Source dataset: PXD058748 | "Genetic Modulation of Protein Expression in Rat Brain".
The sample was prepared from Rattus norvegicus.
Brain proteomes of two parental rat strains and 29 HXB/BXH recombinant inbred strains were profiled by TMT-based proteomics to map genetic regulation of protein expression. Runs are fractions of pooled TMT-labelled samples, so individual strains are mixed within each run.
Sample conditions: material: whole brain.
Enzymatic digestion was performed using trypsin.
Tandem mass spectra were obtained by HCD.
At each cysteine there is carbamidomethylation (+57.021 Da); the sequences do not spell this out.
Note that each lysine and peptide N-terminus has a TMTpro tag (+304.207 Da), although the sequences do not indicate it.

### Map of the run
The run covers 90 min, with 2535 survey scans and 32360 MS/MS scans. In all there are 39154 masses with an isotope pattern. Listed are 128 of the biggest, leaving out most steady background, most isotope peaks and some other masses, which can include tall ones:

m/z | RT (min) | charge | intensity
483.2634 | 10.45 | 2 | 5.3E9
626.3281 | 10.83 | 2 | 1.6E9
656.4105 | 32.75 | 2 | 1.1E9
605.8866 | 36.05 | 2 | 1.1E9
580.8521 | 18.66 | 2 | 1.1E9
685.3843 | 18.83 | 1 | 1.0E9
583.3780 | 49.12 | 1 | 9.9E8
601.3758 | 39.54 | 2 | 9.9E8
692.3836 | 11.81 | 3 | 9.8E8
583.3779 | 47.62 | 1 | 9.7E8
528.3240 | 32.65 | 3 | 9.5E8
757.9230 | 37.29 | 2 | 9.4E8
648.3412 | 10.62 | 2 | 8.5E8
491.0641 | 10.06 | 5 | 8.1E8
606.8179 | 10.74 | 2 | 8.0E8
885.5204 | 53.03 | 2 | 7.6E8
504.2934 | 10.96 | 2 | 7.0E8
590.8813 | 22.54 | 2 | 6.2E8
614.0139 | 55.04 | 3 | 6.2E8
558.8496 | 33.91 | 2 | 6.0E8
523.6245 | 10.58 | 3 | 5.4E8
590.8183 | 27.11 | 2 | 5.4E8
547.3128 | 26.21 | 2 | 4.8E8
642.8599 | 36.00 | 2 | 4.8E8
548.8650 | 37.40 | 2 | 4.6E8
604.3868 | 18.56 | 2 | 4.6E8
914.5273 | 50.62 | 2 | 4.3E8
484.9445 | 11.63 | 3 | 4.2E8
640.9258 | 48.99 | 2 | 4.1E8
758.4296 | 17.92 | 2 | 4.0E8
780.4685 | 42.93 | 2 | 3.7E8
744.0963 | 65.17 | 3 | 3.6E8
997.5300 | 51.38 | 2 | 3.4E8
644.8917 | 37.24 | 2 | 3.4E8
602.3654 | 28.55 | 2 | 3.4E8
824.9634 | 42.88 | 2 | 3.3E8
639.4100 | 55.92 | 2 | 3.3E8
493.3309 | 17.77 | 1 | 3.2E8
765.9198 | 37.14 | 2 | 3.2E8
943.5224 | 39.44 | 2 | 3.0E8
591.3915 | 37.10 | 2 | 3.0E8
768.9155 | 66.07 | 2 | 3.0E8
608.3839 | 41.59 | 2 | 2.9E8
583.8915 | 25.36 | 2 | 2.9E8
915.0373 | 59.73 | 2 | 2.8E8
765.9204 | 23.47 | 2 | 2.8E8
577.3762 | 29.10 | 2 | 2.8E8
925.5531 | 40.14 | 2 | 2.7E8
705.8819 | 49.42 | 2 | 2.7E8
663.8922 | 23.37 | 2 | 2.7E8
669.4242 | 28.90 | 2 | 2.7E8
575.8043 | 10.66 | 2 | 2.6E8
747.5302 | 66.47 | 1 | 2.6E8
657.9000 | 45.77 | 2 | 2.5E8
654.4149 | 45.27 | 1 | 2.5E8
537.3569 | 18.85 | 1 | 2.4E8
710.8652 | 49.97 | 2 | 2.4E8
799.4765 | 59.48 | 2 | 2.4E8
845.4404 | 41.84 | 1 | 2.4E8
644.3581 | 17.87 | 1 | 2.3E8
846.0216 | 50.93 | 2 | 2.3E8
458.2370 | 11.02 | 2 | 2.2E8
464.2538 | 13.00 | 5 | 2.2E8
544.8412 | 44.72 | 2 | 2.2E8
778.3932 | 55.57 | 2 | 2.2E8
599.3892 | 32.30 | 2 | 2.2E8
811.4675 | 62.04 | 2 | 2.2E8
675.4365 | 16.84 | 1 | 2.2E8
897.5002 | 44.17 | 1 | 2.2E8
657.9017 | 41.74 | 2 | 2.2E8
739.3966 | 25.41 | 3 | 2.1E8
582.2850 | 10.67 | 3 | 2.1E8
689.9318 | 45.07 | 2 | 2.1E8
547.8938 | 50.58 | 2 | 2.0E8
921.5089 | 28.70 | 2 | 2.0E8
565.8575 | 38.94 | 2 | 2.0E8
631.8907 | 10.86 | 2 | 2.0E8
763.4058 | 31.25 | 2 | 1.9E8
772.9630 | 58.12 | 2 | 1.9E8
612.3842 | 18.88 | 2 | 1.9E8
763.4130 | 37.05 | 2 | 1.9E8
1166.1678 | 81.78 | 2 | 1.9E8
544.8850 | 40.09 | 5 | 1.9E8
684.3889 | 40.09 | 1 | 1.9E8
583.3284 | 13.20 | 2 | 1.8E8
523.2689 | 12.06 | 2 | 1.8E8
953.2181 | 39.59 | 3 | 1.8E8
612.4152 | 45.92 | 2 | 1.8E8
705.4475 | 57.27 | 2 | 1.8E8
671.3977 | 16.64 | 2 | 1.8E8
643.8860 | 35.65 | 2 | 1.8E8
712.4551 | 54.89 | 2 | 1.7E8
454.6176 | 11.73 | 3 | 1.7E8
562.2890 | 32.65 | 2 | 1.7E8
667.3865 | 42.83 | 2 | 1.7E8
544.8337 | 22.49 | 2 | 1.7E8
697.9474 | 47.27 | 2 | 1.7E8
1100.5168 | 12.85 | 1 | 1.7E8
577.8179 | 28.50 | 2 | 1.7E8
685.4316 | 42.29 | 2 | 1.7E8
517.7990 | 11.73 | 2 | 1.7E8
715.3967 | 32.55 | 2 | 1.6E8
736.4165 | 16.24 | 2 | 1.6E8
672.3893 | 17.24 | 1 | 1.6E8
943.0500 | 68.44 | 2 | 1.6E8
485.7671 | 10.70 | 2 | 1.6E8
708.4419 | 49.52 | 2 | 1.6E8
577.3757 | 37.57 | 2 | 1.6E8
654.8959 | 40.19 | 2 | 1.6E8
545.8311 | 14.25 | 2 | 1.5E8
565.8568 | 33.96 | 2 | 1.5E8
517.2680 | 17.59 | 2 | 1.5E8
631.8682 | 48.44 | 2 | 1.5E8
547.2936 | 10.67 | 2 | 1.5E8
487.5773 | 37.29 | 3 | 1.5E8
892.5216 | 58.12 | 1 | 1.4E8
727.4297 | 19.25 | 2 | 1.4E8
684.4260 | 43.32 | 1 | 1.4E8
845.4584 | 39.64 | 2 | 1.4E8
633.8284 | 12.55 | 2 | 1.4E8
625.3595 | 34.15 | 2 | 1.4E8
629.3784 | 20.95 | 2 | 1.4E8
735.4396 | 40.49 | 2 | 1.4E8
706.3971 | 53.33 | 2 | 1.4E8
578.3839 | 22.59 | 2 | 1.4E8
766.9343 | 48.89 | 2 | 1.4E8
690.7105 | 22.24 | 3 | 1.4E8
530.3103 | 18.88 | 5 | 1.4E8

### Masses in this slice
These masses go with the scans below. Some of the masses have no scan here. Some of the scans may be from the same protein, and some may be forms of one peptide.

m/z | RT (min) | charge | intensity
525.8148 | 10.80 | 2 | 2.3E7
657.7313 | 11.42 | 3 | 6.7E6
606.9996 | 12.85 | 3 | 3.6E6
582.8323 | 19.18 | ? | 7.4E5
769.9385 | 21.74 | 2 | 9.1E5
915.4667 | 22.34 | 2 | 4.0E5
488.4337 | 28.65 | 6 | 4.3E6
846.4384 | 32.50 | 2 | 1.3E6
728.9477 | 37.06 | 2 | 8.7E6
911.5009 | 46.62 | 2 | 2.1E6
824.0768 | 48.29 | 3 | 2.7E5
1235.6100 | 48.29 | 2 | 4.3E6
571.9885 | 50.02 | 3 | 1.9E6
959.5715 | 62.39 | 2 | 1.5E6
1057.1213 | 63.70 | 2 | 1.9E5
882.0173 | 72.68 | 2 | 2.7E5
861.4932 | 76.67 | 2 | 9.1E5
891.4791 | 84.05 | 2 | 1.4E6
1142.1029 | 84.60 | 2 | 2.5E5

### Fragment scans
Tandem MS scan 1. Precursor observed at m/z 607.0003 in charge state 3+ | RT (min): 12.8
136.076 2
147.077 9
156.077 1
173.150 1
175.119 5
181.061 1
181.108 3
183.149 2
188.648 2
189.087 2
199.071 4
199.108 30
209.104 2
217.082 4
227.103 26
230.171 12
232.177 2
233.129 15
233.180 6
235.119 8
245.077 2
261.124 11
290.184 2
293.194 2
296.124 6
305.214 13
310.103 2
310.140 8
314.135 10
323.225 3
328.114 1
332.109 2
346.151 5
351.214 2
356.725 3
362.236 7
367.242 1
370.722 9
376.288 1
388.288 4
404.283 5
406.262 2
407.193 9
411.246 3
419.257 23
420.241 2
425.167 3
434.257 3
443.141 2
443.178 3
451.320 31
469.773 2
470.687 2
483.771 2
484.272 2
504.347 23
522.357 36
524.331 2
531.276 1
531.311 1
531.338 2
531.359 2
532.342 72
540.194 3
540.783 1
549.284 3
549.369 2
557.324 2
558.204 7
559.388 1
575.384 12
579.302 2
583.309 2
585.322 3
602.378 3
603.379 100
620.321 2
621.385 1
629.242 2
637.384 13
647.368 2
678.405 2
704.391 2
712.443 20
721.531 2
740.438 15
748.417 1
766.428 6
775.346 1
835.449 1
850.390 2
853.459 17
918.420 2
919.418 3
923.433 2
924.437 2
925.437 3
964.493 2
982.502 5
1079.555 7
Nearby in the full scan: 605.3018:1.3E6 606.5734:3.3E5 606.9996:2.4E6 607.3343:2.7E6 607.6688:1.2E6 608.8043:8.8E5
Top hit: GGLAHPESEDAK
Match probability: 99%
Could also be: none close
Ions assigned: 181.108 (int(AH-CO)); 189.087 (int(ES-CO)); 199.071 (int(ES-H2O)); 199.108 (int(PE-CO)); 209.104 (int(AH)); 217.082 (int(ES)); 227.103 (int(PE)); 235.119 (int(HP)); 245.077 (int(ED)); 296.124 (int(PES-H2O)); 305.214 (whole tag); 314.135 (int(PES)); 332.109 (int(SED)); 362.236 (b1); 370.722 (b5(2+)); 419.257 (b2); 443.178 (int(PESE)); 451.320 (y1); 483.771 (b7(2+)); 484.272 (b7(2+)+i); 504.347 (a3); 522.357 (y2); 531.276 (y7-H2O(2+)); 532.342 (b3); 558.204 (int(PESED)); 575.384 (a4); 603.379 (b4); 629.242 (int(PESEDA)); 637.384 (y3); 712.443 (a5); 740.438 (b5); 748.417 (y4-H2O); 766.428 (y4); 835.449 (y5-H2O); 853.459 (y5); 964.493 (y6-H2O); 982.502 (y6); 1079.555 (y7)

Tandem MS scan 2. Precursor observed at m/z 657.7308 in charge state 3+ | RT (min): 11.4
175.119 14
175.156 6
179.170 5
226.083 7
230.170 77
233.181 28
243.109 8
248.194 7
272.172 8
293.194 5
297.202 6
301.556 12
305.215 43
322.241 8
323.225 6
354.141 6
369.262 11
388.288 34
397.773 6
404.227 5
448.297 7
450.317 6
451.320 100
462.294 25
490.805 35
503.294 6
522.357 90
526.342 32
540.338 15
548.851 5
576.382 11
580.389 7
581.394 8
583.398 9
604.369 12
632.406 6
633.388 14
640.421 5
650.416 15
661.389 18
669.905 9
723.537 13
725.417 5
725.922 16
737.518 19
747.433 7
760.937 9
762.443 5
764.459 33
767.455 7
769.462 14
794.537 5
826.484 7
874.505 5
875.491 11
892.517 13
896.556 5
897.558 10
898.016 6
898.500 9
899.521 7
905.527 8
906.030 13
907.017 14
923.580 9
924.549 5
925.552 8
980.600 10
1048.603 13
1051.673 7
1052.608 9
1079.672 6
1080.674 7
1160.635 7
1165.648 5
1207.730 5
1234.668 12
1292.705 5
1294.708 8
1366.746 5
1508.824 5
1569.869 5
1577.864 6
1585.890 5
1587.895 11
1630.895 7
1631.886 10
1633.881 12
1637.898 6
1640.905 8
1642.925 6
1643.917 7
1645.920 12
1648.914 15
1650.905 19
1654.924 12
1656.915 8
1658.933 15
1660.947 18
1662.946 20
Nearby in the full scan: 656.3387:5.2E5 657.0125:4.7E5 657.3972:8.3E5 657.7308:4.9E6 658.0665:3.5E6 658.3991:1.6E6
Top hit: KGEGVQNQAK
Match probability: 99%
Could also be: none close
Ions assigned: 305.215 (whole tag); 369.262 (b1(2+)); 397.773 (b2(2+)); 451.320 (y1); 462.294 (b3(2+)); 490.805 (b4(2+)); 522.357 (y2); 540.338 (b5(2+)); 604.369 (b6(2+)); 632.406 (y3-H2O); 633.388 (y3-NH3); 650.416 (y3); 661.389 (b7(2+)); 725.417 (b8(2+)); 737.518 (b1); 747.433 (y4-NH3); 760.937 (b9(2+)); 764.459 (y4); 794.537 (b2); 875.491 (y5-NH3); 892.517 (y5); 923.580 (b3); 980.600 (b4); 1048.603 (y7); 1051.673 (a5); 1079.672 (b5); 1080.674 (b5+i); 1207.730 (b6); 1234.668 (y9)

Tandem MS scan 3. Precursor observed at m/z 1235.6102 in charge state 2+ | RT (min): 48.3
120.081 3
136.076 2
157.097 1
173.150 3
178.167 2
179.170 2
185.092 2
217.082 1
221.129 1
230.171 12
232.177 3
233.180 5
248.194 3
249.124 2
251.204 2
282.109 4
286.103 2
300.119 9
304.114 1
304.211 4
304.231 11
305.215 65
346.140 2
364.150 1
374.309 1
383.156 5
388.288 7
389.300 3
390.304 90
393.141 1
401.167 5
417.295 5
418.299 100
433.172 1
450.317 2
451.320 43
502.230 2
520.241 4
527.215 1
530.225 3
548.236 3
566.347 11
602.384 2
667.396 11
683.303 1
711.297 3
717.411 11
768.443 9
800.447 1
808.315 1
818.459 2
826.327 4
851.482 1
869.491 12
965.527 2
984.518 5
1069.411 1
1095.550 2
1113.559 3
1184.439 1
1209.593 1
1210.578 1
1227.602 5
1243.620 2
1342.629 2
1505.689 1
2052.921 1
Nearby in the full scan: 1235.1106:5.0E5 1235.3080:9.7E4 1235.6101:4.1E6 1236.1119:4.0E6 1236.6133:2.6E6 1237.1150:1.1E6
Top hit: IPSDTFYDNEDTTTDK
Match probability: 99%
Could also be: none close
Ions assigned: 120.081 (imm F); 136.076 (imm Y); 157.097 (int(PS-CO)); 185.092 (int(PS)); 217.082 (int(DT)); 221.129 (int(TF-CO)); 249.124 (int(TF)); 282.109 (int(PSD-H2O)); 286.103 (int(SDT-H2O)); 300.119 (int(PSD)); 304.114 (int(SDT)); 305.215 (whole tag); 346.140 (int(DTF-H2O)); 364.150 (int(DTF)); 390.304 (a1); 393.141 (int(YDN)); 401.167 (int(PSDT)); 418.299 (b1); 451.320 (y1); 527.215 (int(DTFY)); 548.236 (int(PSDTF)); 566.347 (y2); 602.384 (b3); 667.396 (y3); 711.297 (int(PSDTFY)); 717.411 (b4); 768.443 (y4); 800.447 (b5-H2O); 818.459 (b5); 851.482 (y5-H2O); 869.491 (y5); 965.527 (b6); 984.518 (y6); 1095.550 (y7-H2O); 1113.559 (y7); 1209.593 (y8-H2O); 1210.578 (y8-NH3); 1227.602 (y8); 1243.620 (b8); 1342.629 (y9); 1505.689 (y10); 2052.921 (y15)

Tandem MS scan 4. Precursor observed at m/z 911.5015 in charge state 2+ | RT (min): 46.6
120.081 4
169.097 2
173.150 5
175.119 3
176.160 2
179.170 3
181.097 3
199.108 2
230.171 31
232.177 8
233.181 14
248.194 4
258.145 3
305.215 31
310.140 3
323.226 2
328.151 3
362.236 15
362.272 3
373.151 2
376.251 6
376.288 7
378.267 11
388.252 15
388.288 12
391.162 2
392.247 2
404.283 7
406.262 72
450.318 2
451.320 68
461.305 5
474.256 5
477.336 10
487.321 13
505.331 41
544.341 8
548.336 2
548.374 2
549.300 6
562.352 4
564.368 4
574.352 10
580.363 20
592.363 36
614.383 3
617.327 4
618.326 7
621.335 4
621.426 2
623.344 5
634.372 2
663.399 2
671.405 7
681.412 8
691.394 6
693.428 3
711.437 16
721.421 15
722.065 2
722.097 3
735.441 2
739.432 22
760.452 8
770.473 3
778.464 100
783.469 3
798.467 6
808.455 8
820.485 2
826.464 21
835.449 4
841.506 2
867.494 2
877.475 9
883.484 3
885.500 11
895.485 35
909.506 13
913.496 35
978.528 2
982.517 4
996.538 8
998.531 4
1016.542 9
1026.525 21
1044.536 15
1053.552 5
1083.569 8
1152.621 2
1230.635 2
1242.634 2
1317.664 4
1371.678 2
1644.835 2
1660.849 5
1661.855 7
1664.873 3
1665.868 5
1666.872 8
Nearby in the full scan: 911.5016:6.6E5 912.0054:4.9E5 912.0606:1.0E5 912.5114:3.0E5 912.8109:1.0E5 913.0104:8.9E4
Top hit: TVSFSSMPTEK
Match probability: 99%
Could also be: none close
Ions assigned: 120.081 (imm F); 181.097 (int(PT-H2O)); 199.108 (int(PT)); 305.215 (whole tag); 310.140 (int(PTE-H2O)); 328.151 (int(PTE)); 378.267 (a1); 406.262 (b1); 451.320 (y1); 477.336 (a2); 487.321 (b2-H2O); 505.331 (b2); 562.352 (y2-H2O); 564.368 (a3); 574.352 (b3-H2O); 580.363 (y2); 592.363 (b3); 663.399 (y3-H2O); 681.412 (y3); 711.437 (a4); 721.421 (b4-H2O); 739.432 (b4); 760.452 (y4-H2O); 778.464 (y4); 798.467 (a5); 808.455 (b5-H2O); 826.464 (b5); 885.500 (a6); 895.485 (b6-H2O); 909.506 (y5); 913.496 (b6); 978.528 (y6-H2O); 996.538 (y6); 1016.542 (a7); 1026.525 (b7-H2O); 1044.536 (b7); 1083.569 (y7); 1230.635 (y8); 1242.634 (b9); 1317.664 (y9); 1371.678 (b10)

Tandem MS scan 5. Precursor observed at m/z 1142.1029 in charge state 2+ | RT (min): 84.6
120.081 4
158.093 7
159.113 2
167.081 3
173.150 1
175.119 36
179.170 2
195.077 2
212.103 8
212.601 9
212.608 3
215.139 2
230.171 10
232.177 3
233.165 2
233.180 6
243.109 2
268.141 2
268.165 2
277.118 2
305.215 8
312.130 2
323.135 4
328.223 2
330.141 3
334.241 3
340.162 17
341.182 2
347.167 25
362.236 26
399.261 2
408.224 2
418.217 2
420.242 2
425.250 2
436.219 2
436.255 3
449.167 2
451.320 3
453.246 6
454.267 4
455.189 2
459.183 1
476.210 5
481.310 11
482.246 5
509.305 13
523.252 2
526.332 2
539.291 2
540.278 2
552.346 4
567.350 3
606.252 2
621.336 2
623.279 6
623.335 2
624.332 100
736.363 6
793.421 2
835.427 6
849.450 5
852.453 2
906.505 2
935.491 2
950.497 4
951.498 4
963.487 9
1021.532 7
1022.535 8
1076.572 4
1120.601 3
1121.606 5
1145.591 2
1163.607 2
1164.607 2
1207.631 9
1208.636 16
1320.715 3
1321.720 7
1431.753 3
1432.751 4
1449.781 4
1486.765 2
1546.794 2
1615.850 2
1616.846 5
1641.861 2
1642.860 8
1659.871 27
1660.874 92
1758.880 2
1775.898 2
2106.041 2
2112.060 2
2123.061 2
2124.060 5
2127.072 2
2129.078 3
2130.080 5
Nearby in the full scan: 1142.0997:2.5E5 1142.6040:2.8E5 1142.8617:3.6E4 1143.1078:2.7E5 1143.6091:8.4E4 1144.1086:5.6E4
Top hit: GFDPNQISVATLLFEGDR
Match probability: 99%
Could also be: none close
Ions assigned: 120.081 (imm F); 158.093 (y1-NH3); 175.119 (y1); 212.103 (int(PN)); 215.139 (int(TL)); 243.109 (int(NQ)); 277.118 (int(FE)); 305.215 (whole tag); 328.223 (int(TLL)); 330.141 (y3-NH3); 334.241 (a1); 340.162 (int(PNQ)); 347.167 (y3); 362.236 (b1); 399.261 (int(ATLL)); 449.167 (int(FEGD)); 453.246 (int(PNQI)); 455.189 (int(DPNQ)); 459.183 (y4-NH3); 476.210 (y4); 481.310 (a2); 509.305 (b2); 540.278 (int(PNQIS)); 606.252 (y5-NH3); 623.279 (y5); 624.332 (b3); 736.363 (y6); 835.427 (b5); 849.450 (y7); 935.491 (a6); 950.497 (y8); 951.498 (y8+i); 963.487 (b6); 1021.532 (y9); 1022.535 (y9+i); 1076.572 (b7); 1120.601 (y10); 1121.606 (y10+i); 1145.591 (b8-H2O); 1163.607 (b8); 1164.607 (b8+i); 1207.631 (y11); 1320.715 (y12); 1431.753 (y13-NH3); 1432.751 (y13-NH3+i); 1641.861 (y15-H2O); 1659.871 (y15)

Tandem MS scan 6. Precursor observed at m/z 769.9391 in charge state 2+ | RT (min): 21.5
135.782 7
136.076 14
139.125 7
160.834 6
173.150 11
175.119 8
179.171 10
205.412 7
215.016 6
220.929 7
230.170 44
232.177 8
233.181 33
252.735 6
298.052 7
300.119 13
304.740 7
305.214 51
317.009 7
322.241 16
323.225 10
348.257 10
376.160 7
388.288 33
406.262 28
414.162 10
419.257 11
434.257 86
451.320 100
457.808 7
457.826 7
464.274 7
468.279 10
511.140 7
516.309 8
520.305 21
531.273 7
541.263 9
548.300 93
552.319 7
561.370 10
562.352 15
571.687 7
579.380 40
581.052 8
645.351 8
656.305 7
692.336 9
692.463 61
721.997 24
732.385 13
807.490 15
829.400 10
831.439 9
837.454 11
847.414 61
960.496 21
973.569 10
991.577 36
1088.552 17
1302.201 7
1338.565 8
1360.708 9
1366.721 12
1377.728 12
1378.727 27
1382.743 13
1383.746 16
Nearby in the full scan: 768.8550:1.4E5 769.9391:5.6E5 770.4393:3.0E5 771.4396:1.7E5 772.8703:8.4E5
Top hit: ENPSDLQK
Match probability: 99%
Could also be: none close
Ions assigned: 300.119 (int(PSD)); 305.214 (whole tag); 406.262 (a1); 414.162 (int(NPSD)); 434.257 (b1); 451.320 (y1); 520.305 (a2); 531.273 (b2-NH3); 541.263 (int(PSDLQ)); 548.300 (b2); 561.370 (y2-H2O); 562.352 (y2-NH3); 579.380 (y2); 645.351 (b3); 692.463 (y3); 732.385 (b4); 807.490 (y4); 829.400 (b5-H2O); 847.414 (b5); 960.496 (b6); 973.569 (y6-H2O); 991.577 (y6); 1088.552 (b7)

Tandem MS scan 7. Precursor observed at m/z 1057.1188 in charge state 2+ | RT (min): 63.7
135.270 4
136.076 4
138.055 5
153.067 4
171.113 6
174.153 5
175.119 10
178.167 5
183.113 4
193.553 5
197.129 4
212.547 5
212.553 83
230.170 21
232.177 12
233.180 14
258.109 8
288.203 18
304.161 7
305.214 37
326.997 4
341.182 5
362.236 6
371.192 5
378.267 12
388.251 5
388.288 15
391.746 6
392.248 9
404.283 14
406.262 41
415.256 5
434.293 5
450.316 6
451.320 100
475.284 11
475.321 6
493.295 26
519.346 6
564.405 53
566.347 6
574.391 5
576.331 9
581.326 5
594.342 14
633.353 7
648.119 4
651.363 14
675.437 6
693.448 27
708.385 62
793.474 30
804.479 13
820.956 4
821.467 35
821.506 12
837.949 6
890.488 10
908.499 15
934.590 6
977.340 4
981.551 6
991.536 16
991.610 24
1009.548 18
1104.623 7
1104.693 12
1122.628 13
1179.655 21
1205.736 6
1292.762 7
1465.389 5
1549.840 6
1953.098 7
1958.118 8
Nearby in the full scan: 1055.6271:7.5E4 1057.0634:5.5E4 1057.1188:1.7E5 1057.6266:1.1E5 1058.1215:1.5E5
Top hit: TSTGGISTLGLQELK
Match probability: 99%
Could also be: none close
Ions assigned: 171.113 (int(GI)); 258.109 (int(QE)); 305.214 (whole tag); 371.192 (int(LQE)); 378.267 (a1); 406.262 (b1); 415.256 (int(ISTL)); 434.293 (y1-NH3); 451.320 (y1); 475.284 (b2-H2O); 493.295 (b2); 564.405 (y2); 566.347 (a3); 576.331 (b3-H2O); 594.342 (b3); 633.353 (b4-H2O); 651.363 (b4); 675.437 (y3-H2O); 693.448 (y3); 708.385 (b5); 793.474 (a6); 804.479 (y4-NH3); 821.467 (b6); 821.506 (y4); 890.488 (b7-H2O); 908.499 (b7); 934.590 (y5); 981.551 (a8); 991.536 (b8-H2O); 991.610 (y6); 1009.548 (b8); 1104.623 (b9-H2O); 1104.693 (y7); 1122.628 (b9); 1179.655 (b10); 1205.736 (y8); 1549.840 (b13)

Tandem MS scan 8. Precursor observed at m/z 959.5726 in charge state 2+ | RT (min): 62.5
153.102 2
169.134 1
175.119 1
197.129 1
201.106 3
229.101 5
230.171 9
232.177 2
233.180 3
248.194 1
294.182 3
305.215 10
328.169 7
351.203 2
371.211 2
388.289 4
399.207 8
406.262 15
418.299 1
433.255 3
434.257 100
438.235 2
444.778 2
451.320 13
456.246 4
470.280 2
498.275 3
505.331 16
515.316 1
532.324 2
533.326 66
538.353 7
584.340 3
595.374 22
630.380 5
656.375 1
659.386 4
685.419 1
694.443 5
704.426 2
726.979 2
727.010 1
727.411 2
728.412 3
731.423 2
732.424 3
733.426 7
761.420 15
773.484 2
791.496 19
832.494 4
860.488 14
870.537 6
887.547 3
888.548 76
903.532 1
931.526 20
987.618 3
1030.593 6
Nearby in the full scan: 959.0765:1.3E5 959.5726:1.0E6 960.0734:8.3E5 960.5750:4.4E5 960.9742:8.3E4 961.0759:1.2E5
Top hit: EVPMVAVPPVGSK
Match probability: 99%
Could also be: none close
Ions assigned: 169.134 (int(VP-CO)); 197.129 (int(VP)); 201.106 (int(PM-CO)); 229.101 (int(PM)); 294.182 (int(VPP)); 305.215 (whole tag); 328.169 (int(VPM)); 351.203 (int(PPVG)); 399.207 (int(PMVA)); 406.262 (a1); 434.257 (b1); 438.235 (int(PPVGS)); 444.778 (y6(2+)); 451.320 (y1); 498.275 (int(PMVAV)); 505.331 (a2); 515.316 (b2-H2O); 533.326 (b2); 538.353 (y2); 595.374 (y3); 630.380 (b3); 694.443 (y4); 733.426 (a4); 761.420 (b4); 773.484 (y5-H2O); 791.496 (y5); 832.494 (a5); 860.488 (b5); 870.537 (y6-H2O); 888.548 (y6); 903.532 (a6); 931.526 (b6); 987.618 (y7); 1030.593 (b7)

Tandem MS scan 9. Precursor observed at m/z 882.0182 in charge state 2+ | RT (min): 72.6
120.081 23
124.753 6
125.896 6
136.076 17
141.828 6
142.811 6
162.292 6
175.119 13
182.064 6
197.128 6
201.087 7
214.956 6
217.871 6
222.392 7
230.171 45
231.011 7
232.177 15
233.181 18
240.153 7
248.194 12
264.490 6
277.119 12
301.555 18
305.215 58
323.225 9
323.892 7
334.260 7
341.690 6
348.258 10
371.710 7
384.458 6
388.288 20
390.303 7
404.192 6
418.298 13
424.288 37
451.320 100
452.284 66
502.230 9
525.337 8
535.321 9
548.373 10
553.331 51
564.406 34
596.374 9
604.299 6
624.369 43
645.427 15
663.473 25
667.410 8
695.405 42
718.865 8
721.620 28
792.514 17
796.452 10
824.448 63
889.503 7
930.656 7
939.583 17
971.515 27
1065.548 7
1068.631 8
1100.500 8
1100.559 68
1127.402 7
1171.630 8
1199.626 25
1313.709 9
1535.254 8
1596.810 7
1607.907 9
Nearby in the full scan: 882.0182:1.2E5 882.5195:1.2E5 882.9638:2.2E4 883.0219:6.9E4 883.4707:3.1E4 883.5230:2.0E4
Top hit: FTAAEFEVLK
Match probability: 99%
Could also be: none close
Ions assigned: 120.081 (imm F); 201.087 (int(AE)); 277.119 (int(EF)); 305.215 (whole tag); 424.288 (a1); 451.320 (y1); 452.284 (b1); 525.337 (a2); 535.321 (b2-H2O); 553.331 (b2); 564.406 (y2); 596.374 (a3); 624.369 (b3); 663.473 (y3); 667.410 (a4); 695.405 (b4); 792.514 (y4); 796.452 (a5); 824.448 (b5); 939.583 (y5); 971.515 (b6); 1068.631 (y6); 1100.559 (b7); 1171.630 (a8); 1199.626 (b8)

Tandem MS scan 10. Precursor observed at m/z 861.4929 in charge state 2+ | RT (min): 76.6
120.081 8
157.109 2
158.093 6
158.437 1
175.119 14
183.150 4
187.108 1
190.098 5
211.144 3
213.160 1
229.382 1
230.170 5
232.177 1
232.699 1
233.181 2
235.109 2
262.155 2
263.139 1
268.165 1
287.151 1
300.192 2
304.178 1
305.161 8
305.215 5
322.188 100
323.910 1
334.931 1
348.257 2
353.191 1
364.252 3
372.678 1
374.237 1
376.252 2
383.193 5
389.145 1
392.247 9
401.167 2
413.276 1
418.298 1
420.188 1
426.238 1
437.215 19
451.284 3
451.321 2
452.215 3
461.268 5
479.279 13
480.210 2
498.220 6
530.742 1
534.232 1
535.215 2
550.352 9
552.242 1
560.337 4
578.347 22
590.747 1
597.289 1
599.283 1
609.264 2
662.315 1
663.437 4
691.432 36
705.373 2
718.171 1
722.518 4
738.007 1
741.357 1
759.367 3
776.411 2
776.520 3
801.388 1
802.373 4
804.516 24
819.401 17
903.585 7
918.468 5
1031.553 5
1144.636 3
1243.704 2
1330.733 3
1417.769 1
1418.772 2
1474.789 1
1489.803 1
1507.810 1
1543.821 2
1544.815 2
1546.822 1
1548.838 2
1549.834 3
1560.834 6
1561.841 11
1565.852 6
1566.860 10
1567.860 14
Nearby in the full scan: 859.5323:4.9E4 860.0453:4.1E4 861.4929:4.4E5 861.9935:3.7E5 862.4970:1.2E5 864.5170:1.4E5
Top hit: SSVLLVPLGDDFR
Match probability: 99%
Could also be: none close
Ions assigned: 120.081 (imm F); 157.109 (y1-H2O); 158.093 (y1-NH3); 175.119 (y1); 183.150 (int(PL-CO)); 187.108 (int(SV)); 211.144 (int(PL)); 213.160 (int(VL)); 268.165 (int(PLG)); 300.192 (int(SVL)); 304.178 (y2-H2O); 305.161 (y2-NH3); 305.215 (whole tag); 322.188 (y2); 364.252 (a1); 383.193 (int(PLGD)); 392.247 (b1); 401.167 (int(LGDD)); 413.276 (int(SVLL)); 420.188 (y3-NH3); 437.215 (y3); 451.284 (a2); 461.268 (b2-H2O); 479.279 (b2); 498.220 (int(PLGDD)); 534.232 (y4-H2O); 535.215 (y4-NH3); 550.352 (a3); 552.242 (y4); 560.337 (b3-H2O); 578.347 (b3); 609.264 (y5); 663.437 (a4); 691.432 (b4); 776.520 (a5); 801.388 (y7-H2O); 802.373 (y7-NH3); 804.516 (b5); 819.401 (y7); 903.585 (b6); 918.468 (y8); 1031.553 (y9); 1144.636 (y10); 1243.704 (y11); 1330.733 (y12)

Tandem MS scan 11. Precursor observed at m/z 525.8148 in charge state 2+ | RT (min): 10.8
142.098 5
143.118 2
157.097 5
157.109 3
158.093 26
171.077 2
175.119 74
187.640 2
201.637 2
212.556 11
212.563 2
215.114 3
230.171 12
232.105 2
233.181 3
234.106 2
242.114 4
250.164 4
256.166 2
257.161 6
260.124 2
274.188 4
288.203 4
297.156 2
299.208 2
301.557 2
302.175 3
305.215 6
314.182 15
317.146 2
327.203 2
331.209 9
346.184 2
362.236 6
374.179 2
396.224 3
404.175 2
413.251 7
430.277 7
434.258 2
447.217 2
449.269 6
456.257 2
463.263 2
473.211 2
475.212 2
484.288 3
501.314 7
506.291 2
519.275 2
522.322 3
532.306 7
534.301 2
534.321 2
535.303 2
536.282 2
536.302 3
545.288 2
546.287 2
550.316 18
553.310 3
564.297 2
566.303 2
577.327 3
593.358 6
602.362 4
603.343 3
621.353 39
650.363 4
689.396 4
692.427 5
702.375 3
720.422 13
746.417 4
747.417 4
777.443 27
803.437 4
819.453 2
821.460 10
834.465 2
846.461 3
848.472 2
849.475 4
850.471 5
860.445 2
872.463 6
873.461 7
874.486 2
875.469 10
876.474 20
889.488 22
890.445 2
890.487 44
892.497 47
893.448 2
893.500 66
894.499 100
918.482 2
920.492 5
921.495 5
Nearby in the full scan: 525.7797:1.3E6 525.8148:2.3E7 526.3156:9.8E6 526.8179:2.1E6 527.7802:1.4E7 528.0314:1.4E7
Top hit: GSTAVGVR
Match probability: 99%
Could also be: none close
Ions assigned: 157.109 (y1-H2O); 158.093 (y1-NH3); 175.119 (y1); 242.114 (int(STA-H2O)); 256.166 (int(VGV)); 257.161 (y2-NH3); 260.124 (int(STA)); 274.188 (y2); 305.215 (whole tag); 314.182 (y3-NH3); 327.203 (int(AVGV)); 331.209 (y3); 362.236 (b1); 413.251 (y4-NH3); 430.277 (y4); 449.269 (b2); 484.288 (y5-NH3); 501.314 (y5); 522.322 (a3); 532.306 (b3-H2O); 550.316 (b3); 593.358 (a4); 602.362 (y6); 603.343 (b4-H2O); 621.353 (b4); 689.396 (y7); 692.427 (a5); 720.422 (b5); 777.443 (b6)

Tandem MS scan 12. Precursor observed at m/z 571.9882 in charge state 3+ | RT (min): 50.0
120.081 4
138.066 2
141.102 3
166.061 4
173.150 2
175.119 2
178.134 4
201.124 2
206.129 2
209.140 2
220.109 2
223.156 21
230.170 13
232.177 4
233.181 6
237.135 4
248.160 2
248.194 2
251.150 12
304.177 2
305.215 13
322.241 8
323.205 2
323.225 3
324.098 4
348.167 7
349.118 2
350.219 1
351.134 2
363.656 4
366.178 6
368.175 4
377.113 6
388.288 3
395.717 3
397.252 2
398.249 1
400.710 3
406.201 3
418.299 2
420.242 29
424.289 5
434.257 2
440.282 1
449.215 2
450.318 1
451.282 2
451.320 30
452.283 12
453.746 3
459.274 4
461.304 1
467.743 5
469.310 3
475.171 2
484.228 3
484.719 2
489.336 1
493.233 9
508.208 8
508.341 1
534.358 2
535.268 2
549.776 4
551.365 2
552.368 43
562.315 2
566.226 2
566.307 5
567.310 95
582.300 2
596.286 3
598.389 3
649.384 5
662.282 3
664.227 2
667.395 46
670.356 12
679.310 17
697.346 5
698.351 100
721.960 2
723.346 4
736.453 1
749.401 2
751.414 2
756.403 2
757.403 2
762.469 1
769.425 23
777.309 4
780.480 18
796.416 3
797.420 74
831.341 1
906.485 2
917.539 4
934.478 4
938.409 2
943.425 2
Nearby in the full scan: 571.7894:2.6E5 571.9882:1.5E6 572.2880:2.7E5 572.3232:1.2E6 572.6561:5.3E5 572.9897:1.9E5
Top hit: FDMVHIDTK
Match probability: 99%
Could also be: none close
Ions assigned: 120.081 (imm F); 209.140 (int(VH-CO)); 223.156 (int(HI-CO)); 237.135 (int(VH)); 251.150 (int(HI)); 305.215 (whole tag); 350.219 (int(VHI)); 366.178 (int(HID)); 368.175 (int(MVH)); 424.289 (a1); 451.320 (y1); 452.283 (b1); 459.274 (y5(2+)); 467.743 (b5(2+)); 534.358 (y2-H2O); 552.368 (y2); 566.307 (prec-NH3(3+)); 567.310 (b2); 649.384 (y3-H2O); 667.395 (y3); 670.356 (a3); 698.351 (b3); 762.469 (y4-H2O); 769.425 (a4); 780.480 (y4); 797.420 (b4); 906.485 (a5); 917.539 (y5); 934.478 (b5)

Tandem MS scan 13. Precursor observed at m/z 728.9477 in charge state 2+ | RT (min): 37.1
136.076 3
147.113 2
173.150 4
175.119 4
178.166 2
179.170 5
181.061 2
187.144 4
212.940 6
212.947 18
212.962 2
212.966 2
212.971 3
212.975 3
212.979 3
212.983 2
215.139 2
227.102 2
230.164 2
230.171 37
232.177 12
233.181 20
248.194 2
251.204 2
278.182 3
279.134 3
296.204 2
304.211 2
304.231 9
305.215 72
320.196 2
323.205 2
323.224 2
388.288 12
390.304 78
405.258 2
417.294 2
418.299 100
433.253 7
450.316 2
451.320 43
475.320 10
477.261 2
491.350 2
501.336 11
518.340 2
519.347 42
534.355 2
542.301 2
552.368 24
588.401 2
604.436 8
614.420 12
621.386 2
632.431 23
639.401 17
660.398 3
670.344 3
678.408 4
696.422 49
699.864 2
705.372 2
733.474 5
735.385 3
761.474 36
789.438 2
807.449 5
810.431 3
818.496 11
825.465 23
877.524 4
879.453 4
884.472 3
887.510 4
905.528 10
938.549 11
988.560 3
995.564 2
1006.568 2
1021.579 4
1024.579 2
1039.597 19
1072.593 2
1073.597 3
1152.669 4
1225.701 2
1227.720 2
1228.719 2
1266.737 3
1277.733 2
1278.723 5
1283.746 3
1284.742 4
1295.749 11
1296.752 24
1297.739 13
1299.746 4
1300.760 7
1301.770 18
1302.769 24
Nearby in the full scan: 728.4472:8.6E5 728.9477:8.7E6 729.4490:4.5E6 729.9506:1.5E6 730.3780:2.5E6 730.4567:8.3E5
Top hit: ITLEGSTK
Match probability: 99%
Could also be: none close
Ions assigned: 187.144 (int(TL-CO)); 215.139 (int(TL)); 305.215 (whole tag); 390.304 (a1); 418.299 (b1); 451.320 (y1); 491.350 (a2); 501.336 (b2-H2O); 519.347 (b2); 534.355 (y2-H2O); 552.368 (y2); 604.436 (a3); 614.420 (b3-H2O); 621.386 (y3-H2O); 632.431 (b3); 639.401 (y3); 678.408 (y4-H2O); 696.422 (y4); 733.474 (a4); 761.474 (b4); 807.449 (y5-H2O); 818.496 (b5); 825.465 (y5); 887.510 (b6-H2O); 905.528 (b6); 938.549 (y6); 988.560 (b7-H2O); 1006.568 (b7); 1021.579 (y7-H2O); 1039.597 (y7)

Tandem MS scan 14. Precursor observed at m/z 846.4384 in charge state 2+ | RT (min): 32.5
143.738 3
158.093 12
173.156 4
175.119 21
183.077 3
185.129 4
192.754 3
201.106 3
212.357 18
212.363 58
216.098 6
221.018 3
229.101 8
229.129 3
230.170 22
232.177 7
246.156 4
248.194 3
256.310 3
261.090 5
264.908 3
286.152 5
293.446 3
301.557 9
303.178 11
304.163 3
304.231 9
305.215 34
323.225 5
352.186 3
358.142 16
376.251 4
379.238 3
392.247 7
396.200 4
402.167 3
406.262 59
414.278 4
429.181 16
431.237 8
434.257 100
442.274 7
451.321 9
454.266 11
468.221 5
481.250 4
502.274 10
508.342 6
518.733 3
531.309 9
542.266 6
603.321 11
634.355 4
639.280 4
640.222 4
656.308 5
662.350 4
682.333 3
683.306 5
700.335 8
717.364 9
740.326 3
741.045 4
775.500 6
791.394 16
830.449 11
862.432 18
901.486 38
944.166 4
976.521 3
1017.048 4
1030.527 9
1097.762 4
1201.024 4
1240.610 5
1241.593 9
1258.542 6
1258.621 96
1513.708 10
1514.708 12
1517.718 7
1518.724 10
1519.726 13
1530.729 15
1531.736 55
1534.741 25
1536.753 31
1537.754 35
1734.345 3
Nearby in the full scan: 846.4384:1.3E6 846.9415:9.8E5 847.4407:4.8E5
Top hit: EPMEALNTAQGAR
Match probability: 99%
Could also be: none close
Ions assigned: 158.093 (y1-NH3); 175.119 (y1); 185.129 (int(AL)); 201.106 (int(PM-CO)); 216.098 (int(NT)); 229.101 (int(PM)); 229.129 (y2-NH3); 246.156 (y2); 261.090 (int(ME)); 286.152 (y3-NH3); 303.178 (y3); 305.215 (whole tag); 358.142 (int(PME)); 406.262 (a1); 429.181 (int(PMEA)); 431.237 (y4); 434.257 (b1); 502.274 (y5); 531.309 (b2); 542.266 (int(PMEAL)); 603.321 (y6); 634.355 (a3); 656.308 (int(PMEALN)); 662.350 (b3); 700.335 (y7-NH3); 717.364 (y7); 791.394 (b4); 830.449 (y8); 862.432 (b5); 901.486 (y9); 1030.527 (y10); 1240.610 (y12-H2O); 1241.593 (y12-NH3); 1258.621 (y12)

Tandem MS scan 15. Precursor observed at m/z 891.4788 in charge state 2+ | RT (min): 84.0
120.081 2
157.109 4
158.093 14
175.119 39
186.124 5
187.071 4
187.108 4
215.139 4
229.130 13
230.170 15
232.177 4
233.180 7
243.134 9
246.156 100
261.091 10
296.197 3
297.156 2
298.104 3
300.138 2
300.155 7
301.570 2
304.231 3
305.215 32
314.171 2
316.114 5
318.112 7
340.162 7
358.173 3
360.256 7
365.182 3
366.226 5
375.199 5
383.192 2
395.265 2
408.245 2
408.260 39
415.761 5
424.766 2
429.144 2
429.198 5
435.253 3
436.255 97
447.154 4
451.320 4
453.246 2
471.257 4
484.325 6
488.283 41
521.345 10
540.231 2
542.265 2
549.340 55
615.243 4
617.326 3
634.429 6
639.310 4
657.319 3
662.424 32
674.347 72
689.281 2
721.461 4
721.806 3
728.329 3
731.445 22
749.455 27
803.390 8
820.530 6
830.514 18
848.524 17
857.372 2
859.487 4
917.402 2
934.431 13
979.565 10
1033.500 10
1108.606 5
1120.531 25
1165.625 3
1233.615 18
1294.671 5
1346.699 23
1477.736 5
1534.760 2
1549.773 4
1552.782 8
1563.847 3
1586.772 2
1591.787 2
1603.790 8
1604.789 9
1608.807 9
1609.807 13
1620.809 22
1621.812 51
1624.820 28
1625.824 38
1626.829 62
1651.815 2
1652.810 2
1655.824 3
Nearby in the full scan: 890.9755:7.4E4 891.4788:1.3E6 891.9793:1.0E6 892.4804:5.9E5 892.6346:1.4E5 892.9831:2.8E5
Top hit: MLLSVMEGELEAR
Match probability: 99%
Could also be: none close
Ions assigned: 157.109 (y1-H2O); 158.093 (y1-NH3); 175.119 (y1); 187.071 (int(EG)); 187.108 (int(SV)); 215.139 (int(EL-CO)); 229.130 (y2-NH3); 243.134 (int(EL)); 246.156 (y2); 261.091 (int(ME)); 298.104 (int(EGE-H2O)); 300.155 (int(GEL)); 305.215 (whole tag); 314.171 (int(LEA)); 316.114 (int(EGE)); 318.112 (int(MEG)); 358.173 (y3-NH3); 375.199 (y3); 408.260 (a1); 429.198 (int(EGEL)); 436.255 (b1); 447.154 (int(MEGE)); 471.257 (y4-NH3); 488.283 (y4); 521.345 (a2); 549.340 (b2); 617.326 (y5); 634.429 (a3); 657.319 (y6-NH3); 662.424 (b3); 674.347 (y6); 721.461 (a4); 731.445 (b4-H2O); 749.455 (b4); 803.390 (y7); 820.530 (a5); 830.514 (b5-H2O); 848.524 (b5); 917.402 (y8-NH3); 934.431 (y8); 979.565 (b6); 1033.500 (y9); 1108.606 (b7); 1120.531 (y10); 1165.625 (b8); 1233.615 (y11); 1294.671 (b9); 1346.699 (y12)

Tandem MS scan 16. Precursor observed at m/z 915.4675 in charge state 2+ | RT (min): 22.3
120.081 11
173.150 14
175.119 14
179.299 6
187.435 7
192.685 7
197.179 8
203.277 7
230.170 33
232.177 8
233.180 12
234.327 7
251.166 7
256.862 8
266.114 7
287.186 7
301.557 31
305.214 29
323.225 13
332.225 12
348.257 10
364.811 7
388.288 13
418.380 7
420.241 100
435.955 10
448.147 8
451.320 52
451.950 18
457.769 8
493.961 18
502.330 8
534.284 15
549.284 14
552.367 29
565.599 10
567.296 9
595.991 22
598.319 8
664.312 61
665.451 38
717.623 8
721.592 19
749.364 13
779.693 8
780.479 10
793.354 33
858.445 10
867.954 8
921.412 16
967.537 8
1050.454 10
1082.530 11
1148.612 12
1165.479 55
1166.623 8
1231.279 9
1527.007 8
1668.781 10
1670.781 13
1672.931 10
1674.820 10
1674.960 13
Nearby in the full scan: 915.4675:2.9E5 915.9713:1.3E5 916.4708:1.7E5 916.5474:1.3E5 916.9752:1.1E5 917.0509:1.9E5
Top hit: DEDEQEDLTK
Match probability: 99%
Could also be: none close
Ions assigned: 305.214 (whole tag); 420.241 (b1); 451.320 (y1); 549.284 (b2); 552.367 (y2); 664.312 (b3); 665.451 (y3); 780.479 (y4); 793.354 (b4); 921.412 (b5); 1050.454 (b6); 1148.612 (y7-H2O); 1165.479 (b7); 1166.623 (y7)

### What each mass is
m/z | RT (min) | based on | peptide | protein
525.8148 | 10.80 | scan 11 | GSTAVGVR | Proteasome subunit alpha type (A6KMC6)
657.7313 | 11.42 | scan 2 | KGEGVQNQAK | Rrbp1
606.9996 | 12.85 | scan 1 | GGLAHPESEDAK | Mia3
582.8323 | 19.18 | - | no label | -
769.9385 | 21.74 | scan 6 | ENPSDLQK | Mia3
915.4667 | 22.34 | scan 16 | DEDEQEDLTK | a variant or close relative of Smarcc2
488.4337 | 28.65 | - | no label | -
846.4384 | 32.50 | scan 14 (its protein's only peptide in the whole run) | EPMEALNTAQGAR | Tmem65 (rests on one peptide)
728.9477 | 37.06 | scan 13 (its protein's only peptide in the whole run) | ITLEGSTK | Scn4b (rests on one peptide)
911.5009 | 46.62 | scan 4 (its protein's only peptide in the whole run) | TVSFSSMPTEK | Plcl2 (rests on one peptide)
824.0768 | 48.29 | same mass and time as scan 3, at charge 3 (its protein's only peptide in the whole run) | IPSDTFYDNEDTTTDK | Dag1 (rests on one peptide)
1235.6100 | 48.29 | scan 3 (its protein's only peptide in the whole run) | IPSDTFYDNEDTTTDK | Dag1 (rests on one peptide)
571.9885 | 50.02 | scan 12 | FDMVHIDTK | Daam2
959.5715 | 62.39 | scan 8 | EVPMVAVPPVGSK | Rrbp1
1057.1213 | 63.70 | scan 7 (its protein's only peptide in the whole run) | TSTGGISTLGLQELK | Asic4 (rests on one peptide)
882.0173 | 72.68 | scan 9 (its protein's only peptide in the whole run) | FTAAEFEVLK | Ift52 (rests on one peptide)
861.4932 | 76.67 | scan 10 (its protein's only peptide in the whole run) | SSVLLVPLGDDFR | Man2a2 (rests on one peptide)
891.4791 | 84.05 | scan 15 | MLLSVMEGELEAR | Cttnbp2
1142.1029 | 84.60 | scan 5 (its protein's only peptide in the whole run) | GFDPNQISVATLLFEGDR | Agps (rests on one peptide)

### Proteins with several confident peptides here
- Scans 1 and 6: 2 peptides of MIA SH3 domain ER export factor 3 (Mia3, A0ABK0LMS4). These scans cover residues 467-478 and 835-842 of its 1968 residues.
- Scans 2 and 8: 2 peptides of Ribosome-binding protein 1 (Rrbp1, F1M853). These scans cover residues 176-188 and 220-229 of its 1453 residues.